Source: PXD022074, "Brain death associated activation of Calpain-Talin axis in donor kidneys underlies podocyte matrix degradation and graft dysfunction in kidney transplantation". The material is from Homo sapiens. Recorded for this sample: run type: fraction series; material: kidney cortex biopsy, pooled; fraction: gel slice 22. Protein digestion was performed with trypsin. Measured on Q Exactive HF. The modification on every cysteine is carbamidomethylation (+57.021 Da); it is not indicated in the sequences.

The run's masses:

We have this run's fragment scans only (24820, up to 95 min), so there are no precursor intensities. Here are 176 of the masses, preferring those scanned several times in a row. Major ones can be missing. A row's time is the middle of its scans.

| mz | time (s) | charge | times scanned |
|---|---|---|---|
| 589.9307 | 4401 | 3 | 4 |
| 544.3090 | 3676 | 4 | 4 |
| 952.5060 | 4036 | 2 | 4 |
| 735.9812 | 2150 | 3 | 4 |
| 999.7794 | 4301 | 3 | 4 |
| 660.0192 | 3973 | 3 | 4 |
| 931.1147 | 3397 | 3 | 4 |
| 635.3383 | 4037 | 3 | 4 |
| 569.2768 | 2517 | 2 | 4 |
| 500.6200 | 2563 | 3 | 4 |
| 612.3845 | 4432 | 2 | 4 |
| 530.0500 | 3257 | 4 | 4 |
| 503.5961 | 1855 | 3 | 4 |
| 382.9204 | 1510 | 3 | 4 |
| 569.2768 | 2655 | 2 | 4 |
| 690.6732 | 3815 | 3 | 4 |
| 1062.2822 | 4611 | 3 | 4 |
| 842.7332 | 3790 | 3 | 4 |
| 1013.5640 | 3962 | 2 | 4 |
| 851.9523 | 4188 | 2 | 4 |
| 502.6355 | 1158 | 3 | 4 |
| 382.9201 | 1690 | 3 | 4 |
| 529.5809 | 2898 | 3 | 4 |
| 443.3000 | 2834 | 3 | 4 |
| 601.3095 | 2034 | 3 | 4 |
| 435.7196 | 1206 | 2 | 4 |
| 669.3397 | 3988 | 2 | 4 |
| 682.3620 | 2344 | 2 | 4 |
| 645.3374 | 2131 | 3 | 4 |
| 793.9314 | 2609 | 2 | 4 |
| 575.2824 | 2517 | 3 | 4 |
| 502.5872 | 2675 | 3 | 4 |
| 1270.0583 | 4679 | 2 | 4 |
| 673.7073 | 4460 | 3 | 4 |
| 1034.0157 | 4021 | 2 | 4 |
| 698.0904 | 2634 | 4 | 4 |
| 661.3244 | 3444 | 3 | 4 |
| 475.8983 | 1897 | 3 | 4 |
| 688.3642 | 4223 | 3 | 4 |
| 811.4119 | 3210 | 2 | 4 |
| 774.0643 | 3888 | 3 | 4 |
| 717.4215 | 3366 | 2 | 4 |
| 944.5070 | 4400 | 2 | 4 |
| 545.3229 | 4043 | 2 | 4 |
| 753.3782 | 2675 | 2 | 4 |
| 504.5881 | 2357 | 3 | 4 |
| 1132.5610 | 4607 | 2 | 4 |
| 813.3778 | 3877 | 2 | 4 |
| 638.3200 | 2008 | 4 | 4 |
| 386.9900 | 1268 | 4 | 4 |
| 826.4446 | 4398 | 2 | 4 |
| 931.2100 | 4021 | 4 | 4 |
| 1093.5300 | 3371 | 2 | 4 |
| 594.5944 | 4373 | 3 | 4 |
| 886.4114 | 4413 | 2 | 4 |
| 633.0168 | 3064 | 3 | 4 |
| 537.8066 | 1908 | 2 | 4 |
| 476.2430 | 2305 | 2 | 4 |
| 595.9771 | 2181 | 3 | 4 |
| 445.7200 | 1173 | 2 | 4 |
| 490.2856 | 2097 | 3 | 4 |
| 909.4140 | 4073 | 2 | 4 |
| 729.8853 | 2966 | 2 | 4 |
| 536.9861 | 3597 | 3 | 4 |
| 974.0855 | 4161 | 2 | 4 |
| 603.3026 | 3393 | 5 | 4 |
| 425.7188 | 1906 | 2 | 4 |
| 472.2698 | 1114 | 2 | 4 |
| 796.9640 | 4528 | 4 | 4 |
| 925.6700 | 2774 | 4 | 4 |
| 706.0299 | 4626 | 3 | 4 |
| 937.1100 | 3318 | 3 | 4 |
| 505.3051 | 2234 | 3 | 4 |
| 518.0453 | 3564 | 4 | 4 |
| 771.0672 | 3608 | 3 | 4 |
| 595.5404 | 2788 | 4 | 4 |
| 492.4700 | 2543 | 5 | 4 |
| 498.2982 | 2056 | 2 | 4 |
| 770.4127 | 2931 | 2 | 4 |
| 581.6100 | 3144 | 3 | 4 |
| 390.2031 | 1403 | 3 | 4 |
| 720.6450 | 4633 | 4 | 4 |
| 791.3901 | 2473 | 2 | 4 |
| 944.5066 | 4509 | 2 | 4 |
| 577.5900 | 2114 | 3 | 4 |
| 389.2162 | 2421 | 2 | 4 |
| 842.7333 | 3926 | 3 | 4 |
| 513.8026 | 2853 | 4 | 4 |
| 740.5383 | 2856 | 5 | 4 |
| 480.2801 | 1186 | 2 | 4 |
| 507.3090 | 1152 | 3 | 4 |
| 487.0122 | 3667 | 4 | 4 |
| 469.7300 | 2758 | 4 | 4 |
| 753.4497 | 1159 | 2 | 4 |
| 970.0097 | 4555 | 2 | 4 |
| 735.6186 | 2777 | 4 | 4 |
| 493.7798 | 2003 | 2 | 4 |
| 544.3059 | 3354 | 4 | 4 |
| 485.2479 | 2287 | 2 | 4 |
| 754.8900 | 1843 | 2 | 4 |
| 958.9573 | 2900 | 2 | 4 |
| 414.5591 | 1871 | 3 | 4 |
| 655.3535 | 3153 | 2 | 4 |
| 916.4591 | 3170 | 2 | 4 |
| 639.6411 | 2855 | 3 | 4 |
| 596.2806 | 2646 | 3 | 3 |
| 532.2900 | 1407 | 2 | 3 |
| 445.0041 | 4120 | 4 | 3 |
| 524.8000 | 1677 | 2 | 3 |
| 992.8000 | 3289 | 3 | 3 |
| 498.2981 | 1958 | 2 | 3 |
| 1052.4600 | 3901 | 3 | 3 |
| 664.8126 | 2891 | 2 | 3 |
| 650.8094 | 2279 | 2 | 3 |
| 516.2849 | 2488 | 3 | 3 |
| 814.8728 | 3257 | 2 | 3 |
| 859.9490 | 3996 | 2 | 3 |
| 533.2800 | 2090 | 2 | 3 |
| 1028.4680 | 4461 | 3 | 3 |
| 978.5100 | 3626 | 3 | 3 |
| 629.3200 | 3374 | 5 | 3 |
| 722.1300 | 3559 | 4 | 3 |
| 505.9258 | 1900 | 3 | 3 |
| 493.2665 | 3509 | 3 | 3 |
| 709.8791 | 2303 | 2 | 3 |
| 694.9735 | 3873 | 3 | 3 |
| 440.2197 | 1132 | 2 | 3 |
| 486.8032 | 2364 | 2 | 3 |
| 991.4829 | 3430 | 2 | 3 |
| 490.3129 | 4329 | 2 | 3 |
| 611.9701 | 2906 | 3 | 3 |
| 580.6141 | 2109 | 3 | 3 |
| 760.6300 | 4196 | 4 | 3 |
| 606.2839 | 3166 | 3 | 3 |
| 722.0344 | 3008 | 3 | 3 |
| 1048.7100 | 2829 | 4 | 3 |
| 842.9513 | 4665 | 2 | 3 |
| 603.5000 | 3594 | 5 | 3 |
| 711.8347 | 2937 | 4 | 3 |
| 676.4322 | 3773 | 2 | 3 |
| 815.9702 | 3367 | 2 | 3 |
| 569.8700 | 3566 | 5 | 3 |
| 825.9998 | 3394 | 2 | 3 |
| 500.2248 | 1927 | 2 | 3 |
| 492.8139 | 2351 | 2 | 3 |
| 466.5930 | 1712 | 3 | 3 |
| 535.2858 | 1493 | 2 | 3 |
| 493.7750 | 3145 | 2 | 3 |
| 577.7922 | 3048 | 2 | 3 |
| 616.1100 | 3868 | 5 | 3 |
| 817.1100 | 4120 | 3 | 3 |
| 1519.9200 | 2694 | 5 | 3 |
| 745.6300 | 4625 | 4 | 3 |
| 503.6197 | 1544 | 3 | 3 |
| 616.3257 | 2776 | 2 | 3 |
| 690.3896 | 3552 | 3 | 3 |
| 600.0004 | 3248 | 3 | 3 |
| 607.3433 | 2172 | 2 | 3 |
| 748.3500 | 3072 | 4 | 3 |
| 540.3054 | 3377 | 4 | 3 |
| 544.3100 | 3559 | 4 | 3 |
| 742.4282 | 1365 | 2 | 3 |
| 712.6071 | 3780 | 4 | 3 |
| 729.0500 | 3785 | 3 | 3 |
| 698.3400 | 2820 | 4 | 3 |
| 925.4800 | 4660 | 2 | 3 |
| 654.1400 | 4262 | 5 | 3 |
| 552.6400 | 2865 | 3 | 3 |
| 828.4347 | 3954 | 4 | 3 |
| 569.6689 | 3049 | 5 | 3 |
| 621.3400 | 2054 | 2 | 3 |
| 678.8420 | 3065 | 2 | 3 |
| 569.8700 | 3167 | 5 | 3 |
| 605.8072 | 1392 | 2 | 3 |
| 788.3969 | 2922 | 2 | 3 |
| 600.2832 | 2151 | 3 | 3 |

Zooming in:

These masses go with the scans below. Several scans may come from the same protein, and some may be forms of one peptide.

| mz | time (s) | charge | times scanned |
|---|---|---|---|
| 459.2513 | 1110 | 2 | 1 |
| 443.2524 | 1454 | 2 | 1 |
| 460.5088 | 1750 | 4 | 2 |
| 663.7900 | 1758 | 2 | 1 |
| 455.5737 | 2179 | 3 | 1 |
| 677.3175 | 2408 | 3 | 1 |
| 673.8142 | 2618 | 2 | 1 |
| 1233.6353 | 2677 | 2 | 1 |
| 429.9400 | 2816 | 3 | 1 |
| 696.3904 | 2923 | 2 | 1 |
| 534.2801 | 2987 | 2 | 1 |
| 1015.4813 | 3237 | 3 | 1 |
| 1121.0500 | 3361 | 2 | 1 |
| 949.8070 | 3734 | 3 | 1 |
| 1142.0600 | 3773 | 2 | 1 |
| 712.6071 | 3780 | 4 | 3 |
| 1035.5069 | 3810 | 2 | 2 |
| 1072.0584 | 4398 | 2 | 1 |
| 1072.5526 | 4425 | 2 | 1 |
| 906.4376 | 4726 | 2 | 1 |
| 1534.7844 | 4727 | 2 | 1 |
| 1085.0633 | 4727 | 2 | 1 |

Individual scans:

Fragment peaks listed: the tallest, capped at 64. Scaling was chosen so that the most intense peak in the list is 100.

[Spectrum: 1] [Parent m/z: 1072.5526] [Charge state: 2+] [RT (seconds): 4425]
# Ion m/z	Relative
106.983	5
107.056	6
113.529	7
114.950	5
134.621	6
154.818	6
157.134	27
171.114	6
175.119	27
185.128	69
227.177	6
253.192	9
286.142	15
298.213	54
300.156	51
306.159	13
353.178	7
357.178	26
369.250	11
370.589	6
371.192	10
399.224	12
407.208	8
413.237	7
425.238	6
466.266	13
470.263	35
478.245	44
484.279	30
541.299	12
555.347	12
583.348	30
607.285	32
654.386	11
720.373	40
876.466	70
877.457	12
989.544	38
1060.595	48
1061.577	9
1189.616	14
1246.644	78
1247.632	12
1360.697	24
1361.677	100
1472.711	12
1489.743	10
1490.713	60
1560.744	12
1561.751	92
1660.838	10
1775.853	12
Best candidate: ALLADVAEN[Deamidated]GEALGVLEATMR (confidence 95%)
Protein: Protein amnionless (AMN, Q9BXJ7)
Ion assignments: {"157.134": "a2", "171.114": "internal VA", "175.119": "y1", "185.128": "b2", "227.177": "internal LL", "286.142": "internal ADV", "298.213": "b3", "300.156": "internal LAD", "306.159": "y2", "357.178": "internal ADVA", "369.250": "b4", "371.192": "internal GEAL", "399.224": "internal LADV", "407.208": "y3", "413.237": "internal LLAD", "466.266": "b5-H2O", "478.245": "y4", "484.279": "b5", "583.348": "b6", "607.285": "y5", "654.386": "b7", "720.373": "y6", "876.466": "y8", "989.544": "y9", "1060.595": "y10", "1189.616": "y11", "1246.644": "y12", "1361.677": "y13", "1472.711": "y14-H2O", "1490.713": "y14", "1561.751": "y15", "1660.838": "y16", "1775.853": "y17"}

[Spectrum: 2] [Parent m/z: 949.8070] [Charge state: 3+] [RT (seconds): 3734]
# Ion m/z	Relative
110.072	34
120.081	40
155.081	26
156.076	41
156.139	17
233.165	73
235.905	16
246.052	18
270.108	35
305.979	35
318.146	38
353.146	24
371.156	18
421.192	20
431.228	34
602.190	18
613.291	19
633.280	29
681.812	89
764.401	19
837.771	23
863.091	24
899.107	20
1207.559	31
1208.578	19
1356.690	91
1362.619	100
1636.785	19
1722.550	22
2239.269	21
Best candidate: IFPGDTILETGEVIPPMKEFPDQHH (confidence 60%)
Protein: NADH dehydrogenase [ubiquinone] 1 beta subcomplex subunit 6 (NDUFB6, O95139), if the peptide is right
Ion assignments: {"110.072": "imm. H", "120.081": "imm. F", "155.081": "internal PG", "156.076": "y1", "233.165": "a2", "270.108": "internal PGD", "371.156": "internal PGDT", "421.192": "y3", "613.291": "b6-H2O", "681.812": "y11^2", "1208.578": "y21-NH3^2", "1362.619": "y11"}

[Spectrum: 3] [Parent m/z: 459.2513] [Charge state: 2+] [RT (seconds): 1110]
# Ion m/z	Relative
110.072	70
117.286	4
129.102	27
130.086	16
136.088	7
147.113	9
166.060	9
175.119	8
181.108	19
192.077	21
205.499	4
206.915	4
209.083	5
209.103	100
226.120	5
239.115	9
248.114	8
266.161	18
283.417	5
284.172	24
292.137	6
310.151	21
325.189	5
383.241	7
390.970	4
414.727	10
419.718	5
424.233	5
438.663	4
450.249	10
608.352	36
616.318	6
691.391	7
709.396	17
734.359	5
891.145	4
Best candidate: AHTPQVHK (confidence 99%)
Protein: Large ribosomal subunit protein uL30m (MRPL30, Q8TCC3)
Ion assignments: {"110.072": "imm. H", "129.102": "y1-H2O", "130.086": "y1-NH3", "147.113": "y1", "181.108": "a2", "209.103": "b2", "226.120": "internal PQ", "239.115": "internal HT", "266.161": "y2-H2O", "284.172": "y2", "292.137": "b3-H2O", "310.151": "b3", "325.189": "internal PQV", "383.241": "y3", "414.727": "y7-H2O^2", "450.249": "precursor-H2O^2", "608.352": "y5", "616.318": "b6-H2O", "691.391": "y6-H2O", "709.396": "y6"}

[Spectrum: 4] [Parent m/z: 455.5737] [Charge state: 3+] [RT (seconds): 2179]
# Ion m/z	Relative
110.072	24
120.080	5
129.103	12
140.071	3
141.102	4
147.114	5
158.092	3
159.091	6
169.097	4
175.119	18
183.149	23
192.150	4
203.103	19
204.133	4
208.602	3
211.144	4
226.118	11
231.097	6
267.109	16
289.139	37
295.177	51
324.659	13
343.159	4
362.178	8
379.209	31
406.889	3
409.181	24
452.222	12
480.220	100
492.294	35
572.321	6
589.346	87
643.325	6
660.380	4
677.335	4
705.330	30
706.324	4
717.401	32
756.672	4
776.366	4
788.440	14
Best candidate: HEAAAPAGAPLGFR (confidence 99%)
Protein: Protein amnionless (AMN, Q9BXJ7)
Ion assignments: {"110.072": "imm. H", "120.080": "imm. F", "141.102": "internal AP-CO", "158.092": "y1-NH3", "169.097": "internal AP", "175.119": "y1", "183.149": "internal PL-CO", "211.144": "internal PL", "226.118": "internal PAG", "267.109": "b2", "289.139": "b6^2", "295.177": "y5^2", "324.659": "b7^2", "343.159": "internal EAAA", "362.178": "y3-NH3", "379.209": "y3", "409.181": "b4", "452.222": "a5", "480.220": "b5", "492.294": "y4", "572.321": "y5-NH3", "589.346": "y5", "660.380": "y6", "677.335": "a8", "705.330": "b8", "717.401": "y7", "776.366": "b9", "788.440": "y8"}

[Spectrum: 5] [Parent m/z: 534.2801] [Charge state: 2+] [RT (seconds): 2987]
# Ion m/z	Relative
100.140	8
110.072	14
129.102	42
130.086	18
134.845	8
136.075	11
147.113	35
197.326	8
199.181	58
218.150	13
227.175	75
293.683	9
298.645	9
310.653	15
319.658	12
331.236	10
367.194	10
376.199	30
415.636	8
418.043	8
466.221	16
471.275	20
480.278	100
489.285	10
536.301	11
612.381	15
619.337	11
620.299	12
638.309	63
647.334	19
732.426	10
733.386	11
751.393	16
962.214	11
Best candidate: no confident match

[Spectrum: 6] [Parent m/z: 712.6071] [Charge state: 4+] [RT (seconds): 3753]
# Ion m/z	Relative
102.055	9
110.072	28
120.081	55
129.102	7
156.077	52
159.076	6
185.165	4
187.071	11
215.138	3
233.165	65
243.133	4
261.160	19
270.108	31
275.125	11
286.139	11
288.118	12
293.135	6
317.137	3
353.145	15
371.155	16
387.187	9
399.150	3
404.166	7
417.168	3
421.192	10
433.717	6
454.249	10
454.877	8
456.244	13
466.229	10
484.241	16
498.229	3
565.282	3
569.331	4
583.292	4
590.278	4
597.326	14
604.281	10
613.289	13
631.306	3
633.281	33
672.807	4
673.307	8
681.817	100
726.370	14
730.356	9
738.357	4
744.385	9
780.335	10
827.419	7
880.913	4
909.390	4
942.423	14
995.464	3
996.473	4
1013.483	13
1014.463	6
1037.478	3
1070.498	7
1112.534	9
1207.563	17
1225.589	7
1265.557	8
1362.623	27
Best candidate: IFPGDTILETGEVIPPMKEFPDQHH (confidence 99%)
Protein: NADH dehydrogenase [ubiquinone] 1 beta subcomplex subunit 6 (NDUFB6, O95139)
Ion assignments: {"102.055": "imm. E", "110.072": "imm. H", "120.081": "imm. F", "156.077": "y1", "159.076": "internal TG", "187.071": "internal GE", "215.138": "internal TI", "233.165": "a2", "243.133": "internal LE", "261.160": "b2", "270.108": "internal PGD", "275.125": "y2-H2O", "286.139": "internal GEV", "288.118": "internal ETG", "293.135": "y2", "317.137": "y5^2", "371.155": "internal PGDT", "387.187": "internal GDTI", "404.166": "y3-NH3", "421.192": "y3", "454.249": "internal PPMK", "454.877": "y11^3", "484.241": "internal PGDTI", "583.292": "internal PPMKE", "597.326": "internal PGDTIL", "613.289": "b6-H2O", "631.306": "b6", "633.281": "y5", "672.807": "y11-H2O^2", "673.307": "y11-NH3^2", "681.817": "y11^2", "726.370": "b7-H2O", "730.356": "internal PPMKEF", "738.357": "y12^2", "744.385": "b7", "780.335": "y6", "880.913": "y15^2", "909.390": "y7", "1037.478": "y8", "1265.557": "y10", "1362.623": "y11"}

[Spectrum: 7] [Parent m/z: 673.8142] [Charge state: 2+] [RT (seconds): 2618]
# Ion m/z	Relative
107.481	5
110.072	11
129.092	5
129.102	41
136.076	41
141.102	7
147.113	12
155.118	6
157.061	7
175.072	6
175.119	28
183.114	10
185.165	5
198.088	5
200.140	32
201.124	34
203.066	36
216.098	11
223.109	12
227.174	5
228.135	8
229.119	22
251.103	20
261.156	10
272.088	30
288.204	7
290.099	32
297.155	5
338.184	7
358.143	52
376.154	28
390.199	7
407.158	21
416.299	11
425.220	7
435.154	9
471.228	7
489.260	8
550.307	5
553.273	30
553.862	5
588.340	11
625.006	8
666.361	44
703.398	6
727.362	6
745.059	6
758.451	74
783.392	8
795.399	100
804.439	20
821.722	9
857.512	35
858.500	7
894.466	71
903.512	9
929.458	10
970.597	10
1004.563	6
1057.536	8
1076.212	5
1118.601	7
Best candidate: SDSYVELSQYR (confidence 99%)
Protein: Nuclear cap-binding protein subunit 2 (NCBP2, P52298)
Ion assignments: {"136.076": "imm. Y", "175.072": "a2", "175.119": "y1", "203.066": "b2", "272.088": "b3-H2O", "290.099": "b3", "338.184": "y2", "435.154": "b4-H2O", "553.273": "y4", "666.361": "y5", "795.399": "y6", "894.466": "y7", "1057.536": "y8"}

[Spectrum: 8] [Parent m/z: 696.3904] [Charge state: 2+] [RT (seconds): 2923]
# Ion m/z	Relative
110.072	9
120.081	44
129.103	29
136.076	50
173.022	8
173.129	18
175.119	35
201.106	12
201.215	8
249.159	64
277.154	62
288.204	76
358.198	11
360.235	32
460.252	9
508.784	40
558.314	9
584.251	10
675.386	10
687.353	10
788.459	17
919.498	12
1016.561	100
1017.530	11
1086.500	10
Best candidate: YIVPMLTVDGKR (confidence 99%)
Protein: Aldo-keto reductase family 1 member A1 (AKR1A1, P14550)
Ion assignments: {"136.076": "imm. Y", "175.119": "y1", "249.159": "a2", "277.154": "b2", "360.235": "y3", "460.252": "y8^2", "508.784": "y9^2", "558.314": "y10^2", "675.386": "y6", "788.459": "y7", "919.498": "y8", "1016.561": "y9"}

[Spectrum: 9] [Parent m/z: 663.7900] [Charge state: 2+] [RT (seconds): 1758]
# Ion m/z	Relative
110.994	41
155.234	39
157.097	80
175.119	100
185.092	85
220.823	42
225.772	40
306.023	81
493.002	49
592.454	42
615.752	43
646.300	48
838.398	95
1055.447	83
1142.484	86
Best candidate: SPSGCGGTLYGDR (confidence 90%)
Protein: Cubilin (CUBN, O60494)
Ion assignments: {"157.097": "a2", "175.119": "y1", "185.092": "b2", "838.398": "y8", "1055.447": "y10", "1142.484": "y11"}

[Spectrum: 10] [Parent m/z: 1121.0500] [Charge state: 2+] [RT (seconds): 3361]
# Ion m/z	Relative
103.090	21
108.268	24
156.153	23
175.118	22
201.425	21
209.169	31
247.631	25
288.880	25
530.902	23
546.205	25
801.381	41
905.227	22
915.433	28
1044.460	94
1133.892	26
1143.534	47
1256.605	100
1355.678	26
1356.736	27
Best candidate: EADTEIQVVLVENGPETGGAGR (confidence 90%)
Protein: Protein amnionless (AMN, Q9BXJ7)
Ion assignments: {"175.118": "y1", "546.205": "b5", "801.381": "y9", "915.433": "y10", "1044.460": "y11", "1143.534": "y12", "1256.605": "y13", "1355.678": "y14"}

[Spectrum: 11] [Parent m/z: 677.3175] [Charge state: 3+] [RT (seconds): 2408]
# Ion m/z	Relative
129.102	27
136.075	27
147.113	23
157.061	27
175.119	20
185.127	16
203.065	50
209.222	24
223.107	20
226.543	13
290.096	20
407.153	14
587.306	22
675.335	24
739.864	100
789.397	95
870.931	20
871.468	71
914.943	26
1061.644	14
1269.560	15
Against scan 7, this peptide measures about 683.32 Da heavier. Recurring here: scan 7's b2, b3 and y1.
Best candidate: SDSYVELSQYRDQHFR (confidence 90%)
Protein: Nuclear cap-binding protein subunit 2 (NCBP2, P52298)
Ion assignments: {"136.075": "imm. Y", "175.119": "y1", "203.065": "b2", "290.096": "b3", "587.306": "y4", "675.335": "y10^2", "739.864": "y11^2", "789.397": "y12^2", "870.931": "y13^2"}

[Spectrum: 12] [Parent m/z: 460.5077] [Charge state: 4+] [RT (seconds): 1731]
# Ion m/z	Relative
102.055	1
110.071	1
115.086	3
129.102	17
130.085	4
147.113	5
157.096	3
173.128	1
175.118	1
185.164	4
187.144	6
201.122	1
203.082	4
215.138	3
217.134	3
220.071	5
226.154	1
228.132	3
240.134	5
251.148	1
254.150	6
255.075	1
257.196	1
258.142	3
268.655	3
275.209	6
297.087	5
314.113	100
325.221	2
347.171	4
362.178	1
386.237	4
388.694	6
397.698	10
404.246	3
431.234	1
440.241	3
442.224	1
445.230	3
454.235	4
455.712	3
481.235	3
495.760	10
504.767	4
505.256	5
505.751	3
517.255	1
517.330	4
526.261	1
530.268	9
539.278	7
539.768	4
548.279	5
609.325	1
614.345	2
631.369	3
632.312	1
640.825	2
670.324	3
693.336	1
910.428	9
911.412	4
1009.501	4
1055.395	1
Best candidate: AAQRHETLTSLNLEKK (confidence 99%)
Protein: Protein FAM162A (FAM162A, Q96A26)
Ion assignments: {"102.055": "imm. E", "110.071": "imm. H", "115.086": "a2", "129.102": "y1-H2O", "130.085": "y1-NH3", "147.113": "y1", "257.196": "y2-H2O", "275.209": "y2", "347.171": "b6^2", "386.237": "y3-H2O", "388.694": "b7-H2O^2", "397.698": "b7^2", "404.246": "y3", "445.230": "b8-H2O^2", "454.235": "b8^2", "481.235": "internal HETL", "495.760": "b9-H2O^2", "504.767": "b9^2", "517.330": "y4", "539.278": "b10-H2O^2", "539.768": "b10-NH3^2", "548.279": "b10^2", "614.345": "y5-NH3", "631.369": "y5", "693.336": "b6"}

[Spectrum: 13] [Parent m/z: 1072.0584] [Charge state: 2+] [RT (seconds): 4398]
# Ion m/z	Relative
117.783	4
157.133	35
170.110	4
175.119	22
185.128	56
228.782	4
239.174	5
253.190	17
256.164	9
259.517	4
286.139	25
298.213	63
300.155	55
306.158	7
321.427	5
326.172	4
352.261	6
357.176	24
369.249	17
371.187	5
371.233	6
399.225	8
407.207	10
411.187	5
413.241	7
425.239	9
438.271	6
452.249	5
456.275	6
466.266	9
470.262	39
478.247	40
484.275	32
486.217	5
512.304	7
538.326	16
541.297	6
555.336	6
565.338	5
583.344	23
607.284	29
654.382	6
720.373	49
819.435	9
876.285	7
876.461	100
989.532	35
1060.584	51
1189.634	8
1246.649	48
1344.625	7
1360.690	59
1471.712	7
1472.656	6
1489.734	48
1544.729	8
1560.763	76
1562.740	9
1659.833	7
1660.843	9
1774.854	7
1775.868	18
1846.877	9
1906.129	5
Compared with scan 1, this peptide measures about 0.99 Da lighter. The peaks in common include that scan's y4, y5, y6, y8, y9, y10, y11 and y12. Moved by the same mass: scan 1's y13 to 1360.690, y14 to 1489.734, y15 to 1560.763, y16 to 1659.833, y17 to 1774.854.
Best candidate: ALLADVAENGEALGVLEATMR (confidence 99%)
Protein: Protein amnionless (AMN, Q9BXJ7)
Ion assignments: {"157.133": "a2", "175.119": "y1", "185.128": "b2", "286.139": "internal ADV", "298.213": "b3", "300.155": "internal LAD", "306.158": "y2", "357.176": "internal ADVA", "369.249": "b4", "399.225": "internal LADV", "407.207": "y3", "413.241": "internal LLAD", "466.266": "b5-H2O", "478.247": "y4", "484.275": "b5", "565.338": "b6-H2O", "583.344": "b6", "607.284": "y5", "654.382": "b7", "720.373": "y6", "819.435": "y7", "876.461": "y8", "989.532": "y9", "1060.584": "y10", "1189.634": "y11", "1246.649": "y12", "1360.690": "y13", "1471.712": "y14-H2O", "1489.734": "y14", "1560.763": "y15", "1659.833": "y16", "1660.843": "y16 M+1", "1774.854": "y17"}

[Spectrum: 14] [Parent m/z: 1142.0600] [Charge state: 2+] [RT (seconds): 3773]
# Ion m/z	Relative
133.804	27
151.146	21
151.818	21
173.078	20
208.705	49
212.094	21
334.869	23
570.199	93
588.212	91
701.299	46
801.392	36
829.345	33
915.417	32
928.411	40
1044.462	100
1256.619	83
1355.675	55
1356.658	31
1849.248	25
Best candidate: [Acetyl]-EADTEIQVVLVENGPETGGAGR (confidence 40%)
Protein: Protein amnionless (AMN, Q9BXJ7), if the peptide is right
Ion assignments: {"570.199": "b5-H2O", "588.212": "b5", "701.299": "b6", "801.392": "y9", "829.345": "b7", "915.417": "y10", "928.411": "b8", "1044.462": "y11", "1256.619": "y13", "1355.675": "y14"}

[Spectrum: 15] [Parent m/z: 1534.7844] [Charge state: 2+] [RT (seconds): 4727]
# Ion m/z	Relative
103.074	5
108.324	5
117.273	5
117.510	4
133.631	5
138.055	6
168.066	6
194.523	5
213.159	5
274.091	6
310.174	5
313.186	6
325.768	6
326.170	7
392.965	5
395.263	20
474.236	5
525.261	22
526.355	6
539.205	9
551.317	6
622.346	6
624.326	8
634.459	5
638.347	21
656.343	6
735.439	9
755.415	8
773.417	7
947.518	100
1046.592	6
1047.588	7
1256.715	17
Best candidate: VLLSICSLLCDPNPDDPLVPDIAQIYK (confidence 90%)
Protein: Ubiquitin-conjugating enzyme E2 D1 (UBE2D1, P51668)
Ion assignments: {"213.159": "b2", "310.174": "y2", "313.186": "internal IAQ", "326.170": "internal DPL", "395.263": "b4-H2O", "474.236": "internal LSIC", "525.261": "internal PDIAQ", "526.355": "b5", "539.205": "internal PNPDD", "551.317": "y4", "622.346": "y5", "638.347": "internal PDIAQI", "735.439": "y6", "755.415": "b7-H2O", "773.417": "b7", "947.518": "y8", "1046.592": "y9", "1047.588": "y9 M+1", "1256.715": "y11"}

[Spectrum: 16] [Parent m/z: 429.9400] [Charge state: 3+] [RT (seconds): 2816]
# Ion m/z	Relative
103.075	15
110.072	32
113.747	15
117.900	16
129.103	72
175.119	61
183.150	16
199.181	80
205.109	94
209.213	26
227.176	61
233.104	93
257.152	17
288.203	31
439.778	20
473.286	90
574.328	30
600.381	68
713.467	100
Best candidate: no peptide assigned

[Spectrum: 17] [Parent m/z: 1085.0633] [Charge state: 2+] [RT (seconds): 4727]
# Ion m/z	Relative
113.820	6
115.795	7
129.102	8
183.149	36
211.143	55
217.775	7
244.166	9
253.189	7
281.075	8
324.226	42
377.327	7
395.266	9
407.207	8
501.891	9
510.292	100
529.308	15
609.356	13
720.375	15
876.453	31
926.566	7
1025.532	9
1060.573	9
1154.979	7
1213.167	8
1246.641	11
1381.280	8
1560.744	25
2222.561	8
Compared with scan 13, the neutral mass is about 26.01 Da heavier. Shared peaks include scan 13's y3, y6, y8, y10, y12 and y15. Moved by the same mass: scan 13's b2 to 211.143, b3 to 324.226, b4 to 395.266, b5 to 510.292, b6 to 609.356.
Best candidate: [Delta:H(2)C(2)]-ALLADVAENGEALGVLEATMR (confidence 90%)
Protein: Protein amnionless (AMN, Q9BXJ7)
Ion assignments: {"183.149": "a2", "211.143": "b2", "324.226": "b3", "395.266": "b4", "407.207": "y3", "510.292": "b5", "609.356": "b6", "720.375": "y6", "876.453": "y8", "1060.573": "y10", "1246.641": "y12", "1560.744": "y15"}

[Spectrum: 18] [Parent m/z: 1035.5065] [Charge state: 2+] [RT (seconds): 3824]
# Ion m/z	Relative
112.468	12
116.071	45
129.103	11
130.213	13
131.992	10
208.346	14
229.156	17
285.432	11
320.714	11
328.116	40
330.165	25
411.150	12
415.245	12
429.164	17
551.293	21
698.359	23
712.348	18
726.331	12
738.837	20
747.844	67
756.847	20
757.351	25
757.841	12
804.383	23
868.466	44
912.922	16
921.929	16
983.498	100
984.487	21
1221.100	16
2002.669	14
Best candidate: DGKLHFGIDPDDTTITDLP (confidence 90%)
Protein: Isoaspartyl peptidase/L-asparaginase (ASRGL1, Q7L266)
Ion assignments: {"116.071": "y1", "229.156": "y2", "328.116": "internal DPD", "330.165": "internal ITD", "429.164": "internal PDDT", "551.293": "b5", "698.359": "b6", "747.844": "b14-H2O^2", "756.847": "b14^2", "757.351": "b14^2 M+1", "804.383": "b15-H2O^2", "868.466": "b8", "912.922": "b17-NH3^2", "983.498": "b9"}

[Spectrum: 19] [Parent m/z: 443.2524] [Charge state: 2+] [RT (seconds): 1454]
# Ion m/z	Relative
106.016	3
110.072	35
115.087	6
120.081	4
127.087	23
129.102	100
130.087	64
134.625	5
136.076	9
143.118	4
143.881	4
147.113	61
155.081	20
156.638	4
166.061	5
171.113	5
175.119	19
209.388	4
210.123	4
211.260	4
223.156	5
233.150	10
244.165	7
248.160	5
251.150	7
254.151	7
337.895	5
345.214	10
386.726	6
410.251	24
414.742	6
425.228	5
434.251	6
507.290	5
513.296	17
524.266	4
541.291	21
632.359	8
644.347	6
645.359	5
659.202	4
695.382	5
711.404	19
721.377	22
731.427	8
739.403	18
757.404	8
Best candidate: GPVRMPTK (confidence 99%)
Protein: Small ribosomal subunit protein uS10 (RPS20, P60866)
Ion assignments: {"127.087": "a2", "129.102": "y1-H2O", "130.087": "y1-NH3", "147.113": "y1", "155.081": "b2", "248.160": "y2", "254.151": "b3", "345.214": "y3", "410.251": "b4", "414.742": "y7^2", "434.251": "precursor-H2O^2", "513.296": "a5", "524.266": "b5-NH3", "541.291": "b5", "632.359": "y5", "721.377": "b7-H2O", "731.427": "y6", "739.403": "b7"}

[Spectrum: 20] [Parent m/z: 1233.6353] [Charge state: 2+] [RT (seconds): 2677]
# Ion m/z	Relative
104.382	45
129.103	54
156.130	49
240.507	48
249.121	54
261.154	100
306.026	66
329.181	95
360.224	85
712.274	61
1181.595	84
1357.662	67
Best candidate: TVGAVALDCKGNVAYATSTGGIVNK (confidence 60%)
Protein: Isoaspartyl peptidase/L-asparaginase (ASRGL1, Q7L266), if the peptide is right
Ion assignments: {"129.103": "y1-H2O", "261.154": "y2", "329.181": "b4", "360.224": "y3", "1181.595": "y12"}

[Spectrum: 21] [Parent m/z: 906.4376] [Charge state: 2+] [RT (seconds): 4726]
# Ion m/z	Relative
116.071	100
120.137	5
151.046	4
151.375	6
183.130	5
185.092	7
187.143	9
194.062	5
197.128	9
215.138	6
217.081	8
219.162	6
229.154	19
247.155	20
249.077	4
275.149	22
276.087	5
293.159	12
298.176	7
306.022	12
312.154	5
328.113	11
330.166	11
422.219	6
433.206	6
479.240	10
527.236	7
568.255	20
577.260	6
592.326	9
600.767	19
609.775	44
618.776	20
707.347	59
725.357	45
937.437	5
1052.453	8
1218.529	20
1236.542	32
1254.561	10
Against scan 18, the neutral mass is about 258.14 Da lighter. The peaks in common include that scan's y1 and y2. Shifted by that mass: that scan's b5 to 293.159 (b2 here), b9 to 725.357 (b6 here).
Best candidate: [Acetyl]-LHFGIDPDDTTITDLP (confidence 80%)
Protein: Isoaspartyl peptidase/L-asparaginase (ASRGL1, Q7L266), if the peptide is right
Ion assignments: {"116.071": "y1", "187.143": "internal TI-CO", "197.128": "internal TI-H2O", "215.138": "internal TI", "217.081": "internal DT", "229.154": "y2", "275.149": "b2-H2O", "293.159": "b2", "312.154": "internal ITD-H2O", "328.113": "internal DPD", "330.166": "internal ITD", "422.219": "b3-H2O", "433.206": "internal FGID", "479.240": "b4-H2O", "568.255": "b10-H2O^2", "577.260": "b10^2", "592.326": "b5-H2O", "618.776": "b11-H2O^2", "707.347": "b6-H2O", "725.357": "b6", "937.437": "b8", "1052.453": "b9", "1236.542": "b11-H2O", "1254.561": "b11"}

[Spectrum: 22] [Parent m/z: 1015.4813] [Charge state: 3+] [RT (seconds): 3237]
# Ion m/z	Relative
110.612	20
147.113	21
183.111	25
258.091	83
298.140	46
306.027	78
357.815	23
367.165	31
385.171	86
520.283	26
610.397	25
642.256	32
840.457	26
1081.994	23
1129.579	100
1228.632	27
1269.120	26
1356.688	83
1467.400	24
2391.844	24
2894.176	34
Best candidate: [Delta:H(2)C(2)]-VGDSPCLGAGGYADNDIGAVSTTGHGESILK (confidence 40%)
Protein: Isoaspartyl peptidase/L-asparaginase (ASRGL1, Q7L266), if the peptide is right
Ion assignments: {"147.113": "y1", "183.111": "b2", "258.091": "internal PC", "298.140": "b3", "367.165": "b4-H2O", "385.171": "b4", "642.256": "b6", "840.457": "y8", "1129.579": "y11", "1228.632": "y12", "1356.688": "y14"}

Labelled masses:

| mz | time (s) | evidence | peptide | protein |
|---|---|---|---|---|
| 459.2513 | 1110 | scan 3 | AHTPQVHK | MRPL30 |
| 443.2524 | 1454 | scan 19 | GPVRMPTK | RPS20 |
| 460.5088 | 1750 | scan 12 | AAQRHETLTSLNLEKK | FAM162A |
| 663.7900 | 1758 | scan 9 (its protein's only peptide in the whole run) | SPSGCGGTLYGDR | CUBN (rests on one peptide) |
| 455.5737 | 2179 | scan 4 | HEAAAPAGAPLGFR | AMN |
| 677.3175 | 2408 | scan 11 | SDSYVELSQYRDQHFR | NCBP2 |
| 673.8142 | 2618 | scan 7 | SDSYVELSQYR | NCBP2 |
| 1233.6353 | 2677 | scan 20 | TVGAVALDCKGNVAYATSTGGIVNK (uncertain) | ASRGL1, if the peptide is right |
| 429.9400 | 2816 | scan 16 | unassigned | - |
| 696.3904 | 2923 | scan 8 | YIVPMLTVDGKR | AKR1A1 |
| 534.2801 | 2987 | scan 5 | unassigned | - |
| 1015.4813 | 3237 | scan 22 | [Delta:H(2)C(2)]-VGDSPCLGAGGYADNDIGAVSTTGHGESILK (only a guess) | ASRGL1, if the peptide is right |
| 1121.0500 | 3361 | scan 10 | EADTEIQVVLVENGPETGGAGR | AMN |
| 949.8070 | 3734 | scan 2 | IFPGDTILETGEVIPPMKEFPDQHH (uncertain) | NDUFB6, if the peptide is right |
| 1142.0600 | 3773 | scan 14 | [Acetyl]-EADTEIQVVLVENGPETGGAGR (only a guess) | AMN, if the peptide is right |
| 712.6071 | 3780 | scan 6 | IFPGDTILETGEVIPPMKEFPDQHH | NDUFB6 |
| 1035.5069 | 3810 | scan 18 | DGKLHFGIDPDDTTITDLP | ASRGL1 |
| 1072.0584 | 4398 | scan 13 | ALLADVAENGEALGVLEATMR | AMN |
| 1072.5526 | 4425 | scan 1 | ALLADVAEN[Deamidated]GEALGVLEATMR | AMN |
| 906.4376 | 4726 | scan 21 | [Acetyl]-LHFGIDPDDTTITDLP (uncertain) | ASRGL1, if the peptide is right |
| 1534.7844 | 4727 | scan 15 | VLLSICSLLCDPNPDDPLVPDIAQIYK | UBE2D1 |
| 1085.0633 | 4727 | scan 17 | [Delta:H(2)C(2)]-ALLADVAENGEALGVLEATMR | AMN |

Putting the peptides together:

- Scans 1, 4, 10, 13 and 17: 3 peptides of Protein amnionless (AMN, Q9BXJ7). These scans cover residues 302-323, 327-347 and 394-407 of its 453 residues. Scan 14 may belong here too.
- Scans 7 and 11: 2 peptides of Nuclear cap-binding protein subunit 2 (NCBP2, P52298). These scans cover residues 11-26 of its 156 residues.